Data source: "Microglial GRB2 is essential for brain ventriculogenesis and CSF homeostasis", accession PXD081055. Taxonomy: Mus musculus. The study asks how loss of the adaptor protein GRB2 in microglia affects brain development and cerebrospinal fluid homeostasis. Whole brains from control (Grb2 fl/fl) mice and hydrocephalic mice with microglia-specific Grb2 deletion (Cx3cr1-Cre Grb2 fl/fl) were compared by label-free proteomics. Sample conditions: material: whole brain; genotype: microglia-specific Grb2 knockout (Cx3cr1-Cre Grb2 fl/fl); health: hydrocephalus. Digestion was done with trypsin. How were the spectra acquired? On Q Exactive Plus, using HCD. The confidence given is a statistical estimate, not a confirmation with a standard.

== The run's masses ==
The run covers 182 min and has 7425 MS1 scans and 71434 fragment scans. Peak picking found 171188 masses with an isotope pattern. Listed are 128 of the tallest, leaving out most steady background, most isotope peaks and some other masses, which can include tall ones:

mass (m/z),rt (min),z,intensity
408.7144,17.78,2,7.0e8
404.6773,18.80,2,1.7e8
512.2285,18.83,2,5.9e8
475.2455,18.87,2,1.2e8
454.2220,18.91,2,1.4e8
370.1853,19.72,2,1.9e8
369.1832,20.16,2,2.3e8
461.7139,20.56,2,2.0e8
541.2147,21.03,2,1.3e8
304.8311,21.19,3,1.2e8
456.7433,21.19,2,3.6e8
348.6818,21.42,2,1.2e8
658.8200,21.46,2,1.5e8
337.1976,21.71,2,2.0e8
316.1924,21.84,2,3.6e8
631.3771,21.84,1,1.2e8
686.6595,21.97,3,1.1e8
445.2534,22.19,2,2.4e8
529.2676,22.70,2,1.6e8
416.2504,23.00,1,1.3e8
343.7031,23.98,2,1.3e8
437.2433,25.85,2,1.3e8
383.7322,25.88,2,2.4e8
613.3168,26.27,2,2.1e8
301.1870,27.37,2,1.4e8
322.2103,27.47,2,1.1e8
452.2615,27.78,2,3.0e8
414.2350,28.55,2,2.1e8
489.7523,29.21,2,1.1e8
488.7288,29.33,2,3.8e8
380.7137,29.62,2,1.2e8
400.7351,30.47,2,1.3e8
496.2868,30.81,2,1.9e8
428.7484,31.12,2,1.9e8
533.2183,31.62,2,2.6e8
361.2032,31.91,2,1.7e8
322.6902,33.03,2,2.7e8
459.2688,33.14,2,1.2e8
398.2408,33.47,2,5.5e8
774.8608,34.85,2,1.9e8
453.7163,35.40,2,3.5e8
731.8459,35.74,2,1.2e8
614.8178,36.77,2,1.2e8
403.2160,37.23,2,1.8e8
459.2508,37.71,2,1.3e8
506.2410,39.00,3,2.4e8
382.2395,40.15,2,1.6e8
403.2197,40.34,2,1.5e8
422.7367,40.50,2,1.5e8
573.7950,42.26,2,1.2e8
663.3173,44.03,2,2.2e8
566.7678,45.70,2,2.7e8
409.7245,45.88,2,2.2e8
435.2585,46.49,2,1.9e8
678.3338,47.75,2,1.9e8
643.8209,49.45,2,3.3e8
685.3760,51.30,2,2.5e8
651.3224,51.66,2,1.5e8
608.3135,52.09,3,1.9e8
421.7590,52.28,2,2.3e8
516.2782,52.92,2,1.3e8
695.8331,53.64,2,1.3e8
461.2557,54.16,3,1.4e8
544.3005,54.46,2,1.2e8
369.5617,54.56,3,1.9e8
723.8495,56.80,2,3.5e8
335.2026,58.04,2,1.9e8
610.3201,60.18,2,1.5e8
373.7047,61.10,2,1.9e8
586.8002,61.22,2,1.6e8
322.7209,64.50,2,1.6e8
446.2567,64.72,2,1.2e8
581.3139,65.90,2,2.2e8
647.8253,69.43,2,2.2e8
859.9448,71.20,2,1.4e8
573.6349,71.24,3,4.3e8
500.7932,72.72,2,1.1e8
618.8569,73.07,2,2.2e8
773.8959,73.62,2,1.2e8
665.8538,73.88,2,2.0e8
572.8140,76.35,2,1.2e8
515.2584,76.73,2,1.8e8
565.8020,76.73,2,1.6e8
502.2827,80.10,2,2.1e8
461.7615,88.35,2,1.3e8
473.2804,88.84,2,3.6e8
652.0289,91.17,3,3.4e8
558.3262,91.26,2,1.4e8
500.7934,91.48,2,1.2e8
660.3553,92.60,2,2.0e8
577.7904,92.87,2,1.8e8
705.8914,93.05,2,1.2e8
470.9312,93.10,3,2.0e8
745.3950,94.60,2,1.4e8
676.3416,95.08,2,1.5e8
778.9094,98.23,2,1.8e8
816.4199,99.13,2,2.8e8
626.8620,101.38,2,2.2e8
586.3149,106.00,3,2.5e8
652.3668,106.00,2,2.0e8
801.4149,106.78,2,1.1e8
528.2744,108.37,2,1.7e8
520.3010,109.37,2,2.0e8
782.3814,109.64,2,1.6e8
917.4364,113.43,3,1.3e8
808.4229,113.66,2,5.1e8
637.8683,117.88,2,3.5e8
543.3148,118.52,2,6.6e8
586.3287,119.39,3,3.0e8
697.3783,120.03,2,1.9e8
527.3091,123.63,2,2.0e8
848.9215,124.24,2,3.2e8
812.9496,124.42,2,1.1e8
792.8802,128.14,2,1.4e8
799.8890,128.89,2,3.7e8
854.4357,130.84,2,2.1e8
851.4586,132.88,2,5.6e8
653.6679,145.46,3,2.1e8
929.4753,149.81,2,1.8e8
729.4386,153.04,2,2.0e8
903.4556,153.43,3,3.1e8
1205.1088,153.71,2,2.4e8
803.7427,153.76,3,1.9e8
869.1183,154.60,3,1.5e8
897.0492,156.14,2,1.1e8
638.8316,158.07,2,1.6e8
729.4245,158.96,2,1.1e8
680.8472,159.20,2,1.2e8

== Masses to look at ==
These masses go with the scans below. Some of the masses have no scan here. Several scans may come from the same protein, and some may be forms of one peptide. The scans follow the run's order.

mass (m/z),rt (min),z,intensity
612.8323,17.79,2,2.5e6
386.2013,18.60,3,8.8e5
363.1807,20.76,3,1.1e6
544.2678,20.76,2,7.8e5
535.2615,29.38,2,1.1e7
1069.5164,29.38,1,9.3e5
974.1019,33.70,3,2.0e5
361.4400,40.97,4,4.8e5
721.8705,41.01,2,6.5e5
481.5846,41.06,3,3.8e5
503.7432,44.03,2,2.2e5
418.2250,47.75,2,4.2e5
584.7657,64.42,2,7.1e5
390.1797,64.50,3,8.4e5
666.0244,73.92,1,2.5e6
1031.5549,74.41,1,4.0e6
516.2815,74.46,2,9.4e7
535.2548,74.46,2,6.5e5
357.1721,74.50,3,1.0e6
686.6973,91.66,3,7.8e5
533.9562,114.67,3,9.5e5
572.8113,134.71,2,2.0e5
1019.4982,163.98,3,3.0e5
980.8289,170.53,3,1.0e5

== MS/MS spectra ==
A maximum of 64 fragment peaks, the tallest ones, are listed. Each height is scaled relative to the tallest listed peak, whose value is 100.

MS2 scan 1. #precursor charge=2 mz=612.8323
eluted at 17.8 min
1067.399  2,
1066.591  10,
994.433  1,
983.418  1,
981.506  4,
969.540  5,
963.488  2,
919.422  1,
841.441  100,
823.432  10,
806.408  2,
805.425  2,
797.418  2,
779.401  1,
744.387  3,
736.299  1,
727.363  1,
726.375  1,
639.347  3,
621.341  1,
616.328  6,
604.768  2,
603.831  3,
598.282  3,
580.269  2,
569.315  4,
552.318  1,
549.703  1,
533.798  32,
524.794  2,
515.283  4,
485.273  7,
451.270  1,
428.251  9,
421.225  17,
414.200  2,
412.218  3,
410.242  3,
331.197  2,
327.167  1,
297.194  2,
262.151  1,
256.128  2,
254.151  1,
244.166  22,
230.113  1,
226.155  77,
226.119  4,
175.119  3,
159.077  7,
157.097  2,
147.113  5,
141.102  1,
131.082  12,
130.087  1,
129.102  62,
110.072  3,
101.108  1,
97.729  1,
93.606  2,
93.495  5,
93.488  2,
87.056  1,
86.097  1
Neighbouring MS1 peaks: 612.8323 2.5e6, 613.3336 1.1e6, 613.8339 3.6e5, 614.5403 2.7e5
Likeliest peptide: QGSVQTVPPSPK [0.30]; alternatively another sequence or form [0.70]
What each peak is: imm(K) (101.108); y1-H2O (129.102); y1-NH3 (130.087); y1 (147.113); y2-H2O (226.155); y2 (244.166); y3 (331.197); y4-H2O (410.242); y4 (428.251); parent-H2O 2+ (603.831); b8-H2O (779.401); b8 (797.418); b10-H2O (963.488); b10 (981.506)

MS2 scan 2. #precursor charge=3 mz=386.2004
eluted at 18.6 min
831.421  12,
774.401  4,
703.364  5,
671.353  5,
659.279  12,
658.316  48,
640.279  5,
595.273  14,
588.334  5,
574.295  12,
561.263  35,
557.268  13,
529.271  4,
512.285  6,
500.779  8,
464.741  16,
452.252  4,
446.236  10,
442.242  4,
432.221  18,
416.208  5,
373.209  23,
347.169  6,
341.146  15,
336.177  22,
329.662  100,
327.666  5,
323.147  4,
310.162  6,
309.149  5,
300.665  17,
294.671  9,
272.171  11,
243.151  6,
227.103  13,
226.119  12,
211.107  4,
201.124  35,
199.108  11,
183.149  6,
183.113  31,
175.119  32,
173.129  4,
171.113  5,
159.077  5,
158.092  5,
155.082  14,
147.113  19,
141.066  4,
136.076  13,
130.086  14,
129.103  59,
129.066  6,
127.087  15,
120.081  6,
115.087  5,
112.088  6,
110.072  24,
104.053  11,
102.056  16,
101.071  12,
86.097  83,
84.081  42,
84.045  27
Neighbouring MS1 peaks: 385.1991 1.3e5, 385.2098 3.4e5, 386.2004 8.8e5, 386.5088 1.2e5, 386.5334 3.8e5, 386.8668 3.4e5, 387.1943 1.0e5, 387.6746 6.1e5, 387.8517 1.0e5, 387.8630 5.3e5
Likeliest peptide: EVPGADSKPEK [0.99]
What each peak is: imm(E-H2O) (84.045); imm(K-NH3) (84.081); a1 (102.056); y1-H2O (129.103); y1-NH3 (130.086); y1 (147.113); a2 (201.124); b2-H2O (211.107); y5 2+ (294.671); y9 3+ (310.162); y3 (373.209); b9-H2O 2+ (432.221); y9 2+ (464.741); y5 (588.334); y6 (703.364); y7 (774.401); y8 (831.421)

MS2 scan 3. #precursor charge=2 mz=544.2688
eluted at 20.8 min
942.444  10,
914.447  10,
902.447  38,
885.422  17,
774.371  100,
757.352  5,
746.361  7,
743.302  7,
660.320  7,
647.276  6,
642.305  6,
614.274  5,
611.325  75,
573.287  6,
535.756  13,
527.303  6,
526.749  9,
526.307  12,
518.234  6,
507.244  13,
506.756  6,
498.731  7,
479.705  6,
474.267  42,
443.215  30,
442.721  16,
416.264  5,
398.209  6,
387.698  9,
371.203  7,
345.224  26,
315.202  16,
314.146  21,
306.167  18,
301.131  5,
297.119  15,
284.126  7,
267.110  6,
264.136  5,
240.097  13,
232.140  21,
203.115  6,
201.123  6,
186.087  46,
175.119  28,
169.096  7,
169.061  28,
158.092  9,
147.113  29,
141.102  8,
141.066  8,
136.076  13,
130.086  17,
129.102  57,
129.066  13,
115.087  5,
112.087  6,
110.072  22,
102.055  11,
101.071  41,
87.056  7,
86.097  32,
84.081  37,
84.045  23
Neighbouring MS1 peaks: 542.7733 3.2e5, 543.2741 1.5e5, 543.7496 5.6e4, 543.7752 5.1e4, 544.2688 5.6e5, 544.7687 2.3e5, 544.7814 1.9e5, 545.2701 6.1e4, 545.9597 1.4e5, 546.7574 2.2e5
Likeliest peptide: GQQYHEIGR [0.99]
What each peak is: imm(E-H2O) (84.045); imm(L/I) (86.097); imm(Q) (101.071); imm(E) (102.055); imm(H) (110.072); imm(R-NH3) (112.087); imm(Y) (136.076); a2 (158.092); b2-NH3 (169.061); y1 (175.119); b2 (186.087); y2 (232.140); internal-HE (267.110); b3-NH3 (297.119); internal-YH (301.131); y5 2+ (306.167); b3 (314.146); y3 (345.224); y6 2+ (387.698); y7-H2O 2+ (442.721); y7-NH3 2+ (443.215); y4 (474.267); y8-H2O 2+ (506.756); y8-NH3 2+ (507.244); parent-NH3 2+ (535.756); y5 (611.325); b5 (614.274); y7-NH3 (885.422); y7 (902.447)

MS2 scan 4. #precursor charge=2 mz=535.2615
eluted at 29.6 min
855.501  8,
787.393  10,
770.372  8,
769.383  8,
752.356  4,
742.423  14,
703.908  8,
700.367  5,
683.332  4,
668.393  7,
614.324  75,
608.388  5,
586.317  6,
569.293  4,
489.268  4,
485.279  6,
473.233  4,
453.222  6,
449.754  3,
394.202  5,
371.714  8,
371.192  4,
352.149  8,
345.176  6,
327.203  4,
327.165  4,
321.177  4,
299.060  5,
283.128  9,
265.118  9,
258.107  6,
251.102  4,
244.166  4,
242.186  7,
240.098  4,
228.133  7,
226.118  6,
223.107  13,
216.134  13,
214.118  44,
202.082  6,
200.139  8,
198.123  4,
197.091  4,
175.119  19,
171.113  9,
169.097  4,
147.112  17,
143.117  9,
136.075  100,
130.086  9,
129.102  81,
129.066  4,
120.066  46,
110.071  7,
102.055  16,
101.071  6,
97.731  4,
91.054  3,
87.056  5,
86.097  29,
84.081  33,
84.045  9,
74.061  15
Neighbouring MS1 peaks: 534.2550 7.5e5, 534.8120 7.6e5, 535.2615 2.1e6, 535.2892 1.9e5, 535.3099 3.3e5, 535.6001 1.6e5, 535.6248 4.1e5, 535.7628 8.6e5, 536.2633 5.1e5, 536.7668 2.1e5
Likeliest peptide: SKEQLNSYT [0.99]
What each peak is: imm(T) (74.061); imm(E-H2O) (84.045); imm(K-NH3) (84.081); imm(L/I) (86.097); imm(N) (87.056); imm(Q) (101.071); y1-H2O (102.055); y1 (120.066); imm(Y) (136.075); b2-H2O (198.123); b2 (216.134); y2-H2O (265.118); y2 (283.128); b3-H2O (327.165); b3 (345.176); y3-H2O (352.149); internal-EQL (371.192); b7 2+ (394.202); b4 (473.233); b5-NH3 (569.293); b5 (586.317); b6-NH3 (683.332); b6 (700.367); b7-H2O (769.383); b7-NH3 (770.372); b7 (787.393)

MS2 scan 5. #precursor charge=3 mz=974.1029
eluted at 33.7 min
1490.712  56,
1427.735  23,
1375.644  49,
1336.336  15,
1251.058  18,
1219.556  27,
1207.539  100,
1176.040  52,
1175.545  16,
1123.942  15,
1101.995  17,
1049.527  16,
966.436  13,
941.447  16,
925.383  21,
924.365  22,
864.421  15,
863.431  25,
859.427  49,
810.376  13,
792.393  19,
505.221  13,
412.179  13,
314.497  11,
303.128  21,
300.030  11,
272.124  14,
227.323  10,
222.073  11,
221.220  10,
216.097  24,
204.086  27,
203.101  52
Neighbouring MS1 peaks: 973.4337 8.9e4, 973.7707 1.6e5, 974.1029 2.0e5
Likeliest peptide: TTSQSPDAQASC[Carbamidomethyl]GHPQTDSVAGPAM[Oxidation]ATTK as its M+2 isotope [0.90]
What each peak is: b2 (203.101); internal-SQ (216.097); b3-H2O (272.124); internal-SQS (303.128); b5 (505.221); y8 (792.393); y9 (863.431); y19 2+ (966.436); y11 (1049.527); y24-CH4SO 2+ (1175.545); y24-CH4SO 2+ isotope (1176.040); y24 2+ (1207.539); y25 2+ (1251.058); y14-H2O (1375.644); y15 (1490.712)

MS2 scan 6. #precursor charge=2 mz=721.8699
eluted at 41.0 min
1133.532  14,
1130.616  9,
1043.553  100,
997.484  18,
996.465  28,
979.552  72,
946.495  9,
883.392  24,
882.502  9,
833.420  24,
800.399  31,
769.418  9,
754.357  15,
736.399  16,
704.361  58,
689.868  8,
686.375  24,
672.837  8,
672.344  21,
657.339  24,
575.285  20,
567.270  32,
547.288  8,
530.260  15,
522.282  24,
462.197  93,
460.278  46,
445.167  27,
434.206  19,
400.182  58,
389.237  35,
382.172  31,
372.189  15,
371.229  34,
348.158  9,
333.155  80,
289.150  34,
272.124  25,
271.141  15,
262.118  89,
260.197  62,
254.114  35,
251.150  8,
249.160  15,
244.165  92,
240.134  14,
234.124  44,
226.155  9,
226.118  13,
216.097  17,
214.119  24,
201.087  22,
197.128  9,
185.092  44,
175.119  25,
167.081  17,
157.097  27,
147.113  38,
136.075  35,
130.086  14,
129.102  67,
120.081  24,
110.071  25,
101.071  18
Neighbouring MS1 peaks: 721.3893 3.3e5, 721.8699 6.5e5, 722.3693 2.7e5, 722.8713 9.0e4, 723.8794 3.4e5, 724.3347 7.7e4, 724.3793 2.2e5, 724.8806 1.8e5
Likeliest peptide: VPLHLESPHEER [0.90]
What each peak is: imm(H) (110.071); y1 (175.119); b2 (197.128); y9 2+ (567.270); y11 2+ (672.344); y6 (754.357); y7 (883.392); y8 (996.465); y9 (1133.532)
Probably co-isolated: PSSQPIM[Oxidation]SQNLPK/2 at m/z 721.87, with y1 (147.113); b2 (185.092); y2 (244.165); b3 (272.124); b4 (400.182); y7 (833.420); y9 (1043.553)

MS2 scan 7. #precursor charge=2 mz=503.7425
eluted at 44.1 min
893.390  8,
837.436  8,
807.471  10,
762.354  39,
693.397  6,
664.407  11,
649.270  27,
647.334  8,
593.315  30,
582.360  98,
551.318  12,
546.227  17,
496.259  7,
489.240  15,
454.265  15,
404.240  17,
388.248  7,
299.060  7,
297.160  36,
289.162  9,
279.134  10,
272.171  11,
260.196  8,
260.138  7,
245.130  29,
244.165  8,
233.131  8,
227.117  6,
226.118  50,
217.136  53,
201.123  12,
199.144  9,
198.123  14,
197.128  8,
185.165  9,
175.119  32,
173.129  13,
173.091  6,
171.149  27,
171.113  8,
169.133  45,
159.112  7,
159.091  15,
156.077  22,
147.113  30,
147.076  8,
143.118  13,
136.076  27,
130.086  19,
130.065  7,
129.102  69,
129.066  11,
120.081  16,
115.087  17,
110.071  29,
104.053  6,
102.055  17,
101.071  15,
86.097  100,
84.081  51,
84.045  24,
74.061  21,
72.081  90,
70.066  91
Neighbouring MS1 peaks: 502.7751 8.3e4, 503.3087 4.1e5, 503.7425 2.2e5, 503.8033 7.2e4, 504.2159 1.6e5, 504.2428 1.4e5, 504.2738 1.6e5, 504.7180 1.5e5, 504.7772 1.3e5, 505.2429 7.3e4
Likeliest peptide: LMLC[Carbamidomethyl]AENR [0.99]
What each peak is: imm(E-H2O) (84.045); imm(L/I) (86.097); imm(E) (102.055); imm(M) (104.053); y1 (175.119); a2 (217.136); b2-H2O (227.117); b2 (245.130); y2 (289.162); y4 (489.240); y5 (649.270); y6 (762.354); y7 (893.390)

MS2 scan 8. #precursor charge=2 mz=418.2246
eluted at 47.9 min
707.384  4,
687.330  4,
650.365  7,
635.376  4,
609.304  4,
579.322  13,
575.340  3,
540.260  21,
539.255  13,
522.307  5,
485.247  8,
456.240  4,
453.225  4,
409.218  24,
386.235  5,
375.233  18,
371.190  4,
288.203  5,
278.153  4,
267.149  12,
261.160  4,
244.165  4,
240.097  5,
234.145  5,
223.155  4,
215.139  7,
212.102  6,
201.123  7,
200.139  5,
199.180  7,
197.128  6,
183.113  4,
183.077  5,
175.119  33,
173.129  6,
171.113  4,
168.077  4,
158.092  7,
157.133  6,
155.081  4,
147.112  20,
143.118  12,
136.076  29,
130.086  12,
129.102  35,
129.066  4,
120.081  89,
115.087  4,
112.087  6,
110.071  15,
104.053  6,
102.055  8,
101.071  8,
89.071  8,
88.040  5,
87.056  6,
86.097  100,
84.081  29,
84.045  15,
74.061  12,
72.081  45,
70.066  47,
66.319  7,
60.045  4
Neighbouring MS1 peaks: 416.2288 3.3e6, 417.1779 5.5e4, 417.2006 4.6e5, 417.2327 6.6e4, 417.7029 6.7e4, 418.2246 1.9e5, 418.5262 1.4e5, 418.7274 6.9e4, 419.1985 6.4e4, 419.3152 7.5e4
Likeliest peptide: QGAGFSLR [0.99]
What each peak is: imm(S) (60.045); imm(Q-NH3) (84.045); imm(L/I) (86.097); a1 (101.071); imm(R-NH3) (112.087); imm(F) (120.081); a2 (158.092); b2-H2O (168.077); y1 (175.119); b3-NH3 (240.097); y2 (288.203); y3 (375.233); parent-H2O 2+ (409.218); y4 (522.307); y5 (579.322); y6 (650.365); y7 (707.384)

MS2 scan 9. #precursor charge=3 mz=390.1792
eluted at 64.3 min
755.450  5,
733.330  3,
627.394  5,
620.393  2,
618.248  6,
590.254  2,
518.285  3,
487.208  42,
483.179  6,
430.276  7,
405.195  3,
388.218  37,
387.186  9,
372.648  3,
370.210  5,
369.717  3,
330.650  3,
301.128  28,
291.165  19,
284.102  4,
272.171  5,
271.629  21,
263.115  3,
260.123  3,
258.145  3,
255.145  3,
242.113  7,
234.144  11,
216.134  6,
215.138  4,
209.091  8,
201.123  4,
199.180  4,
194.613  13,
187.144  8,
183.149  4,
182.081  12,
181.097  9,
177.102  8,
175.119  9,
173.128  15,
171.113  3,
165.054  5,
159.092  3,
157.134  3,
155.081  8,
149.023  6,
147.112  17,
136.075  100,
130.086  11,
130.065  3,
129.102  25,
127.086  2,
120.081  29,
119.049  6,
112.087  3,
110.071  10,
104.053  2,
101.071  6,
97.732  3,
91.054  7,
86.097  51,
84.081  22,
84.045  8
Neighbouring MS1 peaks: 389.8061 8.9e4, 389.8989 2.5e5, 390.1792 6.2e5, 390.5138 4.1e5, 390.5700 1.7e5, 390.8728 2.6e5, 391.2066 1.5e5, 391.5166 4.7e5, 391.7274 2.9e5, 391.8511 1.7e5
Likeliest peptide: YHWMYPGSK [0.99]
What each peak is: imm(K-NH3) (84.081); imm(M) (104.053); imm(H) (110.071); internal-PG-CO (127.086); y1-H2O (129.102); y1-NH3 (130.086); imm(Y) (136.075); y1 (147.112); internal-PG (155.081); imm(W) (159.092); y4 2+ (194.613); y2-H2O (216.134); y2 (234.144); internal-PGS (242.113); y3 (291.165); b2 (301.128); y4-H2O (370.210); y4 (388.218); b3 (487.208); a4 (590.254); b4 (618.248)

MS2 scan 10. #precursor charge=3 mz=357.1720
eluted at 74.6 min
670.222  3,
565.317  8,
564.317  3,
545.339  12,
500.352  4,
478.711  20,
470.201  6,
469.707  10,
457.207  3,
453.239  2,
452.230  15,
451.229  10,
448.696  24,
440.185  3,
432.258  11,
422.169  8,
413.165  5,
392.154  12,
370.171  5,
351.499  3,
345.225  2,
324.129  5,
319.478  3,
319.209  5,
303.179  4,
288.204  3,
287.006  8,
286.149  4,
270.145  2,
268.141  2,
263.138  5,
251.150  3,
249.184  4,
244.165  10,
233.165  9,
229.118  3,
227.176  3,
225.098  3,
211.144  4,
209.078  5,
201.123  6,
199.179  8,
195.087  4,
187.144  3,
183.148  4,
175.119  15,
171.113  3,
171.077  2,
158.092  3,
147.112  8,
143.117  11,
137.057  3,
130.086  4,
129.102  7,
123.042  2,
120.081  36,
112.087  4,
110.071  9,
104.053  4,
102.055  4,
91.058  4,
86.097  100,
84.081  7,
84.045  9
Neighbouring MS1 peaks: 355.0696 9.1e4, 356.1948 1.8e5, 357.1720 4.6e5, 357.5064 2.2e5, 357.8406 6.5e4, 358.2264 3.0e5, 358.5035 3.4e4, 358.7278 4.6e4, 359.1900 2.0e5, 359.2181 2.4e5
Likeliest peptide: LLIEMEQR and a calcium ion in place of two protons (+37.947 Da), position not fixed by the fragments [0.90]
What each peak is: imm(E-H2O) (84.045); imm(L/I) (86.097); imm(E) (102.055); imm(M) (104.053); imm(R-NH3) (112.087); y1-NH3 (158.092); y1 (175.119); a2 (199.179); b2 (227.176); y2-NH3 (286.149); y2 (303.179); y7 3+ (319.478); parent-NH3 3+ (351.499); y6-H2O 2+ (413.165); y6 2+ (422.169); y7-H2O 2+ (469.707); y7-NH3 2+ (470.201); y7 2+ (478.711)

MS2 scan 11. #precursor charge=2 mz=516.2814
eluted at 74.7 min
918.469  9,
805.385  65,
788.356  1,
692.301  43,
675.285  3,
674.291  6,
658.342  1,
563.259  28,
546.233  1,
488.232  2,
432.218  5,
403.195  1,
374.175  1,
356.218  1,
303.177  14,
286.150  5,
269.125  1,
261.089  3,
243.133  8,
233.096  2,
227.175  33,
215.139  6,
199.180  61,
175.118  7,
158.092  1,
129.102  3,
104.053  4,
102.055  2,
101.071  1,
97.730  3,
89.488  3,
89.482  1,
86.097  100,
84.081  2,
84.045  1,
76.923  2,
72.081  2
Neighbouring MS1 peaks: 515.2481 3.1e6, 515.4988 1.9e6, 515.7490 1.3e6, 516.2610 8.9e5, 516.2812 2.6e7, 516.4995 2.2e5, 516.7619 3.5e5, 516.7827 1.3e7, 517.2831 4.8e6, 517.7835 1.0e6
Relative to scan 10, this peptide measures about 37.95 Da lighter. Shared peaks include scan 10's b2, y1 and y2. Moved by the same mass, divided by the ion's charge: scan 10's y6 2+ to 403.195.
Likeliest peptide: LLIEMEQR [0.99]
What each peak is: imm(E-H2O) (84.045); imm(L/I) (86.097); imm(Q) (101.071); imm(E) (102.055); imm(M) (104.053); y1-NH3 (158.092); y1 (175.118); a2 (199.180); internal-IE-CO (215.139); b2 (227.175); internal-EM-CO (233.096); internal-IE (243.133); internal-EM (261.089); y2-NH3 (286.150); y2 (303.177); internal-LIE (356.218); internal-IEM (374.175); y6 2+ (403.195); y3 (432.218); y4-NH3 (546.233); y4 (563.259); y5-H2O (674.291); y5 (692.301); y6-NH3 (788.356); y6 (805.385); y7 (918.469)

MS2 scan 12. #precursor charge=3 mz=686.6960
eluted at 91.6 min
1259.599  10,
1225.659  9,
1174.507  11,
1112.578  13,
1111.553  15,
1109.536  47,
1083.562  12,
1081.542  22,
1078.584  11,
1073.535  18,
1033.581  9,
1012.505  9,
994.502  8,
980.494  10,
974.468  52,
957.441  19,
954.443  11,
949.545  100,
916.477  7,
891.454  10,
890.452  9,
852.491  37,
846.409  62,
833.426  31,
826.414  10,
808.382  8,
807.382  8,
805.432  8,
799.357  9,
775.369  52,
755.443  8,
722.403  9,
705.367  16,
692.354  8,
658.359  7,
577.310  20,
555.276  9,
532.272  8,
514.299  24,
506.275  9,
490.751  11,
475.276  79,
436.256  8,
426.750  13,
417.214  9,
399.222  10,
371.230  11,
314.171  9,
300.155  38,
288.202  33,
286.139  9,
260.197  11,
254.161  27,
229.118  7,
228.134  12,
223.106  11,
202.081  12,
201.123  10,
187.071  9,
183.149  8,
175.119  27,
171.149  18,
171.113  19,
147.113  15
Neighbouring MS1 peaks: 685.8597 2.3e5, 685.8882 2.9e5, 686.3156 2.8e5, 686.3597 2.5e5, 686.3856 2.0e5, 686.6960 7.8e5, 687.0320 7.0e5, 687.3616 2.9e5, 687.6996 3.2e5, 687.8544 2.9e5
Likeliest peptide: RPPPEQQFEPPLQPLER [0.98]
What each peak is: y1 (175.119); b2 (254.161); b7 2+ (417.214); y7 2+ (426.750); internal-PPLQ (436.256); y8 2+ (475.276); b8 2+ (490.751); y4 (514.299); b9 2+ (555.276); b5 (577.310); b6 (705.367); y6 (755.443); a7 (805.432); b7 (833.426); y7 (852.491); y8 (949.545); b8 (980.494); y9 (1078.584); a9 (1081.542); b9 (1109.536); y10 (1225.659)
Probably co-isolated: LGEVQAGWEDLR/2 at m/z 686.85, with b2 (171.113); y2 (288.202); b3 (300.155); b4 (399.222); y4 (532.272); y6 (775.369); y7 (846.409); y8 (974.468); y9 (1073.535); y11 (1259.599)

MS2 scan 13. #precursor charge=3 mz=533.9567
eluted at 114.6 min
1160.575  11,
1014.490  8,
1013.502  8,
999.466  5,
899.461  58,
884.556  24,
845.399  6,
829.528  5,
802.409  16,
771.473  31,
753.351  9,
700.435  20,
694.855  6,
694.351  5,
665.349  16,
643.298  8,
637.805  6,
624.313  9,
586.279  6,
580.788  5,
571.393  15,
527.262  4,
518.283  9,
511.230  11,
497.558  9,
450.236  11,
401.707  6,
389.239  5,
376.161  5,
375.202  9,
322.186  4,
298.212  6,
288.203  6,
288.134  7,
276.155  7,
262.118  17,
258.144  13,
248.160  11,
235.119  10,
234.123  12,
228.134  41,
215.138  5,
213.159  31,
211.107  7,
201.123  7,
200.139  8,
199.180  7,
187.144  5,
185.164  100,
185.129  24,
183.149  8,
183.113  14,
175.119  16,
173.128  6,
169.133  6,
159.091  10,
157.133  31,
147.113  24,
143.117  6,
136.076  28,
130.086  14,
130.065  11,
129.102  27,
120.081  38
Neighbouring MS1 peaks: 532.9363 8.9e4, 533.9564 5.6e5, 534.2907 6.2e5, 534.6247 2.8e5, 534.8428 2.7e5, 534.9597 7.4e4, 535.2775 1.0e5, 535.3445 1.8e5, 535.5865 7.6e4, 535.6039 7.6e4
Likeliest peptide: IVLNFNPHFEIEK [0.99]
What each peak is: imm(F) (120.081); y1-H2O (129.102); y1-NH3 (130.086); y1 (147.113); a2 (185.164); internal-LN-CO (200.139); b2 (213.159); internal-LN (228.134); internal-NF-CO (234.123); internal-PH (235.119); y2-H2O (258.144); internal-NF (262.118); y2 (276.155); internal-LNF (375.202); internal-NFN (376.161); y3 (389.239); y6 2+ (401.707); y7 2+ (450.236); internal-PHFE (511.230); y4 (518.283); internal-HFEI (527.262); y9 2+ (580.788); internal-PHFEI (624.313); y10 2+ (637.805); y5 (665.349); y11 2+ (694.351); y11 2+ isotope (694.855); internal-PHFEIE (753.351); y6 (802.409); y7 (899.461); y8 (1013.502); y9 (1160.575)
Probably co-isolated: ALLAEGIILR/2 at m/z 534.84, with y1 (175.119); b2 (185.129); y2 (288.203); b3 (298.212); y5 (571.393); y6 (700.435); y7 (771.473); y8 (884.556)

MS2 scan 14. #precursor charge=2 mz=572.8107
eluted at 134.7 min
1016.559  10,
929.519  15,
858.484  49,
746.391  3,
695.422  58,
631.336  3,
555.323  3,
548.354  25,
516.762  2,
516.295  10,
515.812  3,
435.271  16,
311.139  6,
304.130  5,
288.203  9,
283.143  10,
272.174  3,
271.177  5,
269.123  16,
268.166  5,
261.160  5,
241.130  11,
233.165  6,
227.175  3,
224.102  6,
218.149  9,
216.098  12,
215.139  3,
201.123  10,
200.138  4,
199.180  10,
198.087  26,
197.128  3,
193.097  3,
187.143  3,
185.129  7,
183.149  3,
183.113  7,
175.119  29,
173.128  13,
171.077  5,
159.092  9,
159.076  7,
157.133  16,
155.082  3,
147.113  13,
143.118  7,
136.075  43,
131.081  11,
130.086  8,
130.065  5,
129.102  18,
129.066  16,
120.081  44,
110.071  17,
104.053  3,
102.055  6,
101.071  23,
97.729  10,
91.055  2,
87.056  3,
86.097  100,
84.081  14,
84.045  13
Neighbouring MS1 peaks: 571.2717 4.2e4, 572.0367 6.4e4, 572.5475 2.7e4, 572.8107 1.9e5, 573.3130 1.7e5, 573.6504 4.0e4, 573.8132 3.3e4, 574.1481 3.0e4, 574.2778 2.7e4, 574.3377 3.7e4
Likeliest peptide: GASAYFLFLR [0.99]
What each peak is: imm(L/I) (86.097); a2 (101.071); imm(F) (120.081); b2 (129.066); internal-AS-CO (131.081); imm(Y) (136.075); internal-AS (159.076); y1 (175.119); b3-H2O (198.087); b3 (216.098); internal-FL-CO (233.165); internal-FL (261.160); b4-H2O (269.123); y2-NH3 (271.177); internal-YF-CO (283.143); y2 (288.203); internal-YF (311.139); y3 (435.271); y4 (548.354); y5 (695.422); y6 (858.484); y7 (929.519); y8 (1016.559)

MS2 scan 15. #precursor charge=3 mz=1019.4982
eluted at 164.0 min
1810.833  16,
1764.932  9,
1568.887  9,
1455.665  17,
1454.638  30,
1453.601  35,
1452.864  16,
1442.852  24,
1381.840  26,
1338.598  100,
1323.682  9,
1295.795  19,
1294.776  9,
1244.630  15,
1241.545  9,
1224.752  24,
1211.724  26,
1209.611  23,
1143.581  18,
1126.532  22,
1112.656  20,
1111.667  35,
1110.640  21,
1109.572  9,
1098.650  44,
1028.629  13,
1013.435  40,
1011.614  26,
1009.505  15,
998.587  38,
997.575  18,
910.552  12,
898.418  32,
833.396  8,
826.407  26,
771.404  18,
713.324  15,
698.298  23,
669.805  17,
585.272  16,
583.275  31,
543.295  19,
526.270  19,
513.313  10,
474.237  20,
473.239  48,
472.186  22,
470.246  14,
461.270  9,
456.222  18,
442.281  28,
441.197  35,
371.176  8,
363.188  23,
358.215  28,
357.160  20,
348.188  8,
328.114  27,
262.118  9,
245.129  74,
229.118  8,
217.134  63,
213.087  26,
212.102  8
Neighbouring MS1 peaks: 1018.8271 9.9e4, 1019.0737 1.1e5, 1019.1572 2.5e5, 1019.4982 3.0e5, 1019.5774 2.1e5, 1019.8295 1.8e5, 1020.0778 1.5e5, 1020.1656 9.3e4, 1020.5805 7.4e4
Likeliest peptide: MLLANIDPFGATPFIDPDLDSLDGYSEK as its M+2 isotope [0.99]
What each peak is: internal-DP (213.087); a2 (217.134); internal-ID (229.118); b2 (245.129); internal-DPD (328.114); b3 (358.215); y3 (363.188); y8-NH3 2+ (441.197); internal-IDPF (473.239); internal-PFGAT (474.237); b5-NH3 (526.270); b5 (543.295); y5 (583.275); y12 2+ (669.805); y6 (698.298); b7 (771.404); y8 (898.418); y9 (1013.435); y10 (1126.532); b11 (1143.581); y11 (1241.545); b12 (1244.630); b13-H2O (1323.682); y12 (1338.598); y16 (1810.833)

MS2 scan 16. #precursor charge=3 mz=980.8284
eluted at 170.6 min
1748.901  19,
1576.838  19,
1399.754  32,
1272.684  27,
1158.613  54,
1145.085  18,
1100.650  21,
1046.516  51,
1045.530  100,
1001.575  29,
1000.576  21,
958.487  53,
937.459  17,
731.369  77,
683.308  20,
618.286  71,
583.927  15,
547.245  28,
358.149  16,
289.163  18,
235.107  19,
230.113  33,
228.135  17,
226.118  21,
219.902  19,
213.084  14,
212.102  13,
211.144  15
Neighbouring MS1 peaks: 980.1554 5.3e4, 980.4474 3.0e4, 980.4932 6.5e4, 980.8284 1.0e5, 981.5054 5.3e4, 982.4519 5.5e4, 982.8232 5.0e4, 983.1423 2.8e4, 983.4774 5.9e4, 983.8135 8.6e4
Likeliest peptide: AYYSPTPGDVQNFVQIISNLLAEENR as its M+2 isotope [0.90]
What each peak is: internal-VQ (228.135); b2 (235.107); y2 (289.163); y4 (547.245); y5 (618.286); b6 (683.308); y6 (731.369); y9 (1045.530); y10 (1158.613); y12 (1399.754)

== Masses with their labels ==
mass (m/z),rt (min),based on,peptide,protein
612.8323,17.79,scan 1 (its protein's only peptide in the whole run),QGSVQTVPPSPK (only a guess),"Laidx (A0A6B9UF22), if the peptide is right (rests on one peptide)"
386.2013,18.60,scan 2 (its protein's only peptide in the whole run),EVPGADSKPEK,Adgrb1 (rests on one peptide)
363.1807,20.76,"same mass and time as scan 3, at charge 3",GQQYHEIGR,Slc4a10 (or a close relative)
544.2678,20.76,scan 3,GQQYHEIGR,Slc4a10 (or a close relative)
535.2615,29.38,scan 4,SKEQLNSYT,Gpm6b
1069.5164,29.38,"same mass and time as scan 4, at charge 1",SKEQLNSYT,Gpm6b
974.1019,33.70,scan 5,TTSQSPDAQASC[Carbamidomethyl]GHPQTDSVAGPAM[Oxidation]ATTK as its M+2 isotope,Dgkh
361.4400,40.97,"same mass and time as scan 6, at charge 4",VPLHLESPHEER,Dgkh
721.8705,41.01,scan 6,VPLHLESPHEER,Dgkh
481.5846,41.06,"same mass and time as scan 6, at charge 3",VPLHLESPHEER,Dgkh
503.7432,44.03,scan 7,LMLC[Carbamidomethyl]AENR,Dgkh
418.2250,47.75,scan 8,QGAGFSLR,Nrp2
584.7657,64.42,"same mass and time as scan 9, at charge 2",YHWMYPGSK,Gpm6b
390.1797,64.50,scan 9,YHWMYPGSK,Gpm6b
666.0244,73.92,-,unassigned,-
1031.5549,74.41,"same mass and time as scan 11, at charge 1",LLIEMEQR,Ckb
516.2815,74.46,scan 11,LLIEMEQR,Ckb
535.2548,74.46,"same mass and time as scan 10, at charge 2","LLIEMEQR, carrying a calcium ion in place of two protons (+37.947 Da) at an undetermined site",Ckb
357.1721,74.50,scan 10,"LLIEMEQR and a calcium ion in place of two protons (+37.947 Da), position not fixed by the fragments",Ckb
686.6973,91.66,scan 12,RPPPEQQFEPPLQPLER,Ado
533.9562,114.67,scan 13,IVLNFNPHFEIEK,Nrp2
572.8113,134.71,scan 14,GASAYFLFLR,Plxnb1
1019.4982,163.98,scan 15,MLLANIDPFGATPFIDPDLDSLDGYSEK as its M+2 isotope,Dgkh
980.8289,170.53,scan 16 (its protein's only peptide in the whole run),AYYSPTPGDVQNFVQIISNLLAEENR as its M+2 isotope,Adgrb1 (rests on one peptide)

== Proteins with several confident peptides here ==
- Scans 2 and 16: 2 peptides of Adhesion G protein-coupled receptor B1 (Adgrb1, Q3UHD1). These scans cover residues 700-725 and 1510-1520 of its 1582 residues.
- Scans 4 and 9: 2 peptides of Neuronal membrane glycoprotein M6-b (Gpm6b, P35803). These scans cover residues 32-40 and 320-328 of its 328 residues.
- Scans 5, 6, 7 and 15: 4 peptides of Diacylglycerol kinase eta (Dgkh, D3YXJ0). These scans cover residues 133-140, 673-701, 733-760 and 1061-1072 of its 1211 residues.
- Scans 8 and 13: 2 peptides of Neuropilin-2 (Nrp2, O35375). These scans cover residues 68-80 and 131-138 of its 931 residues.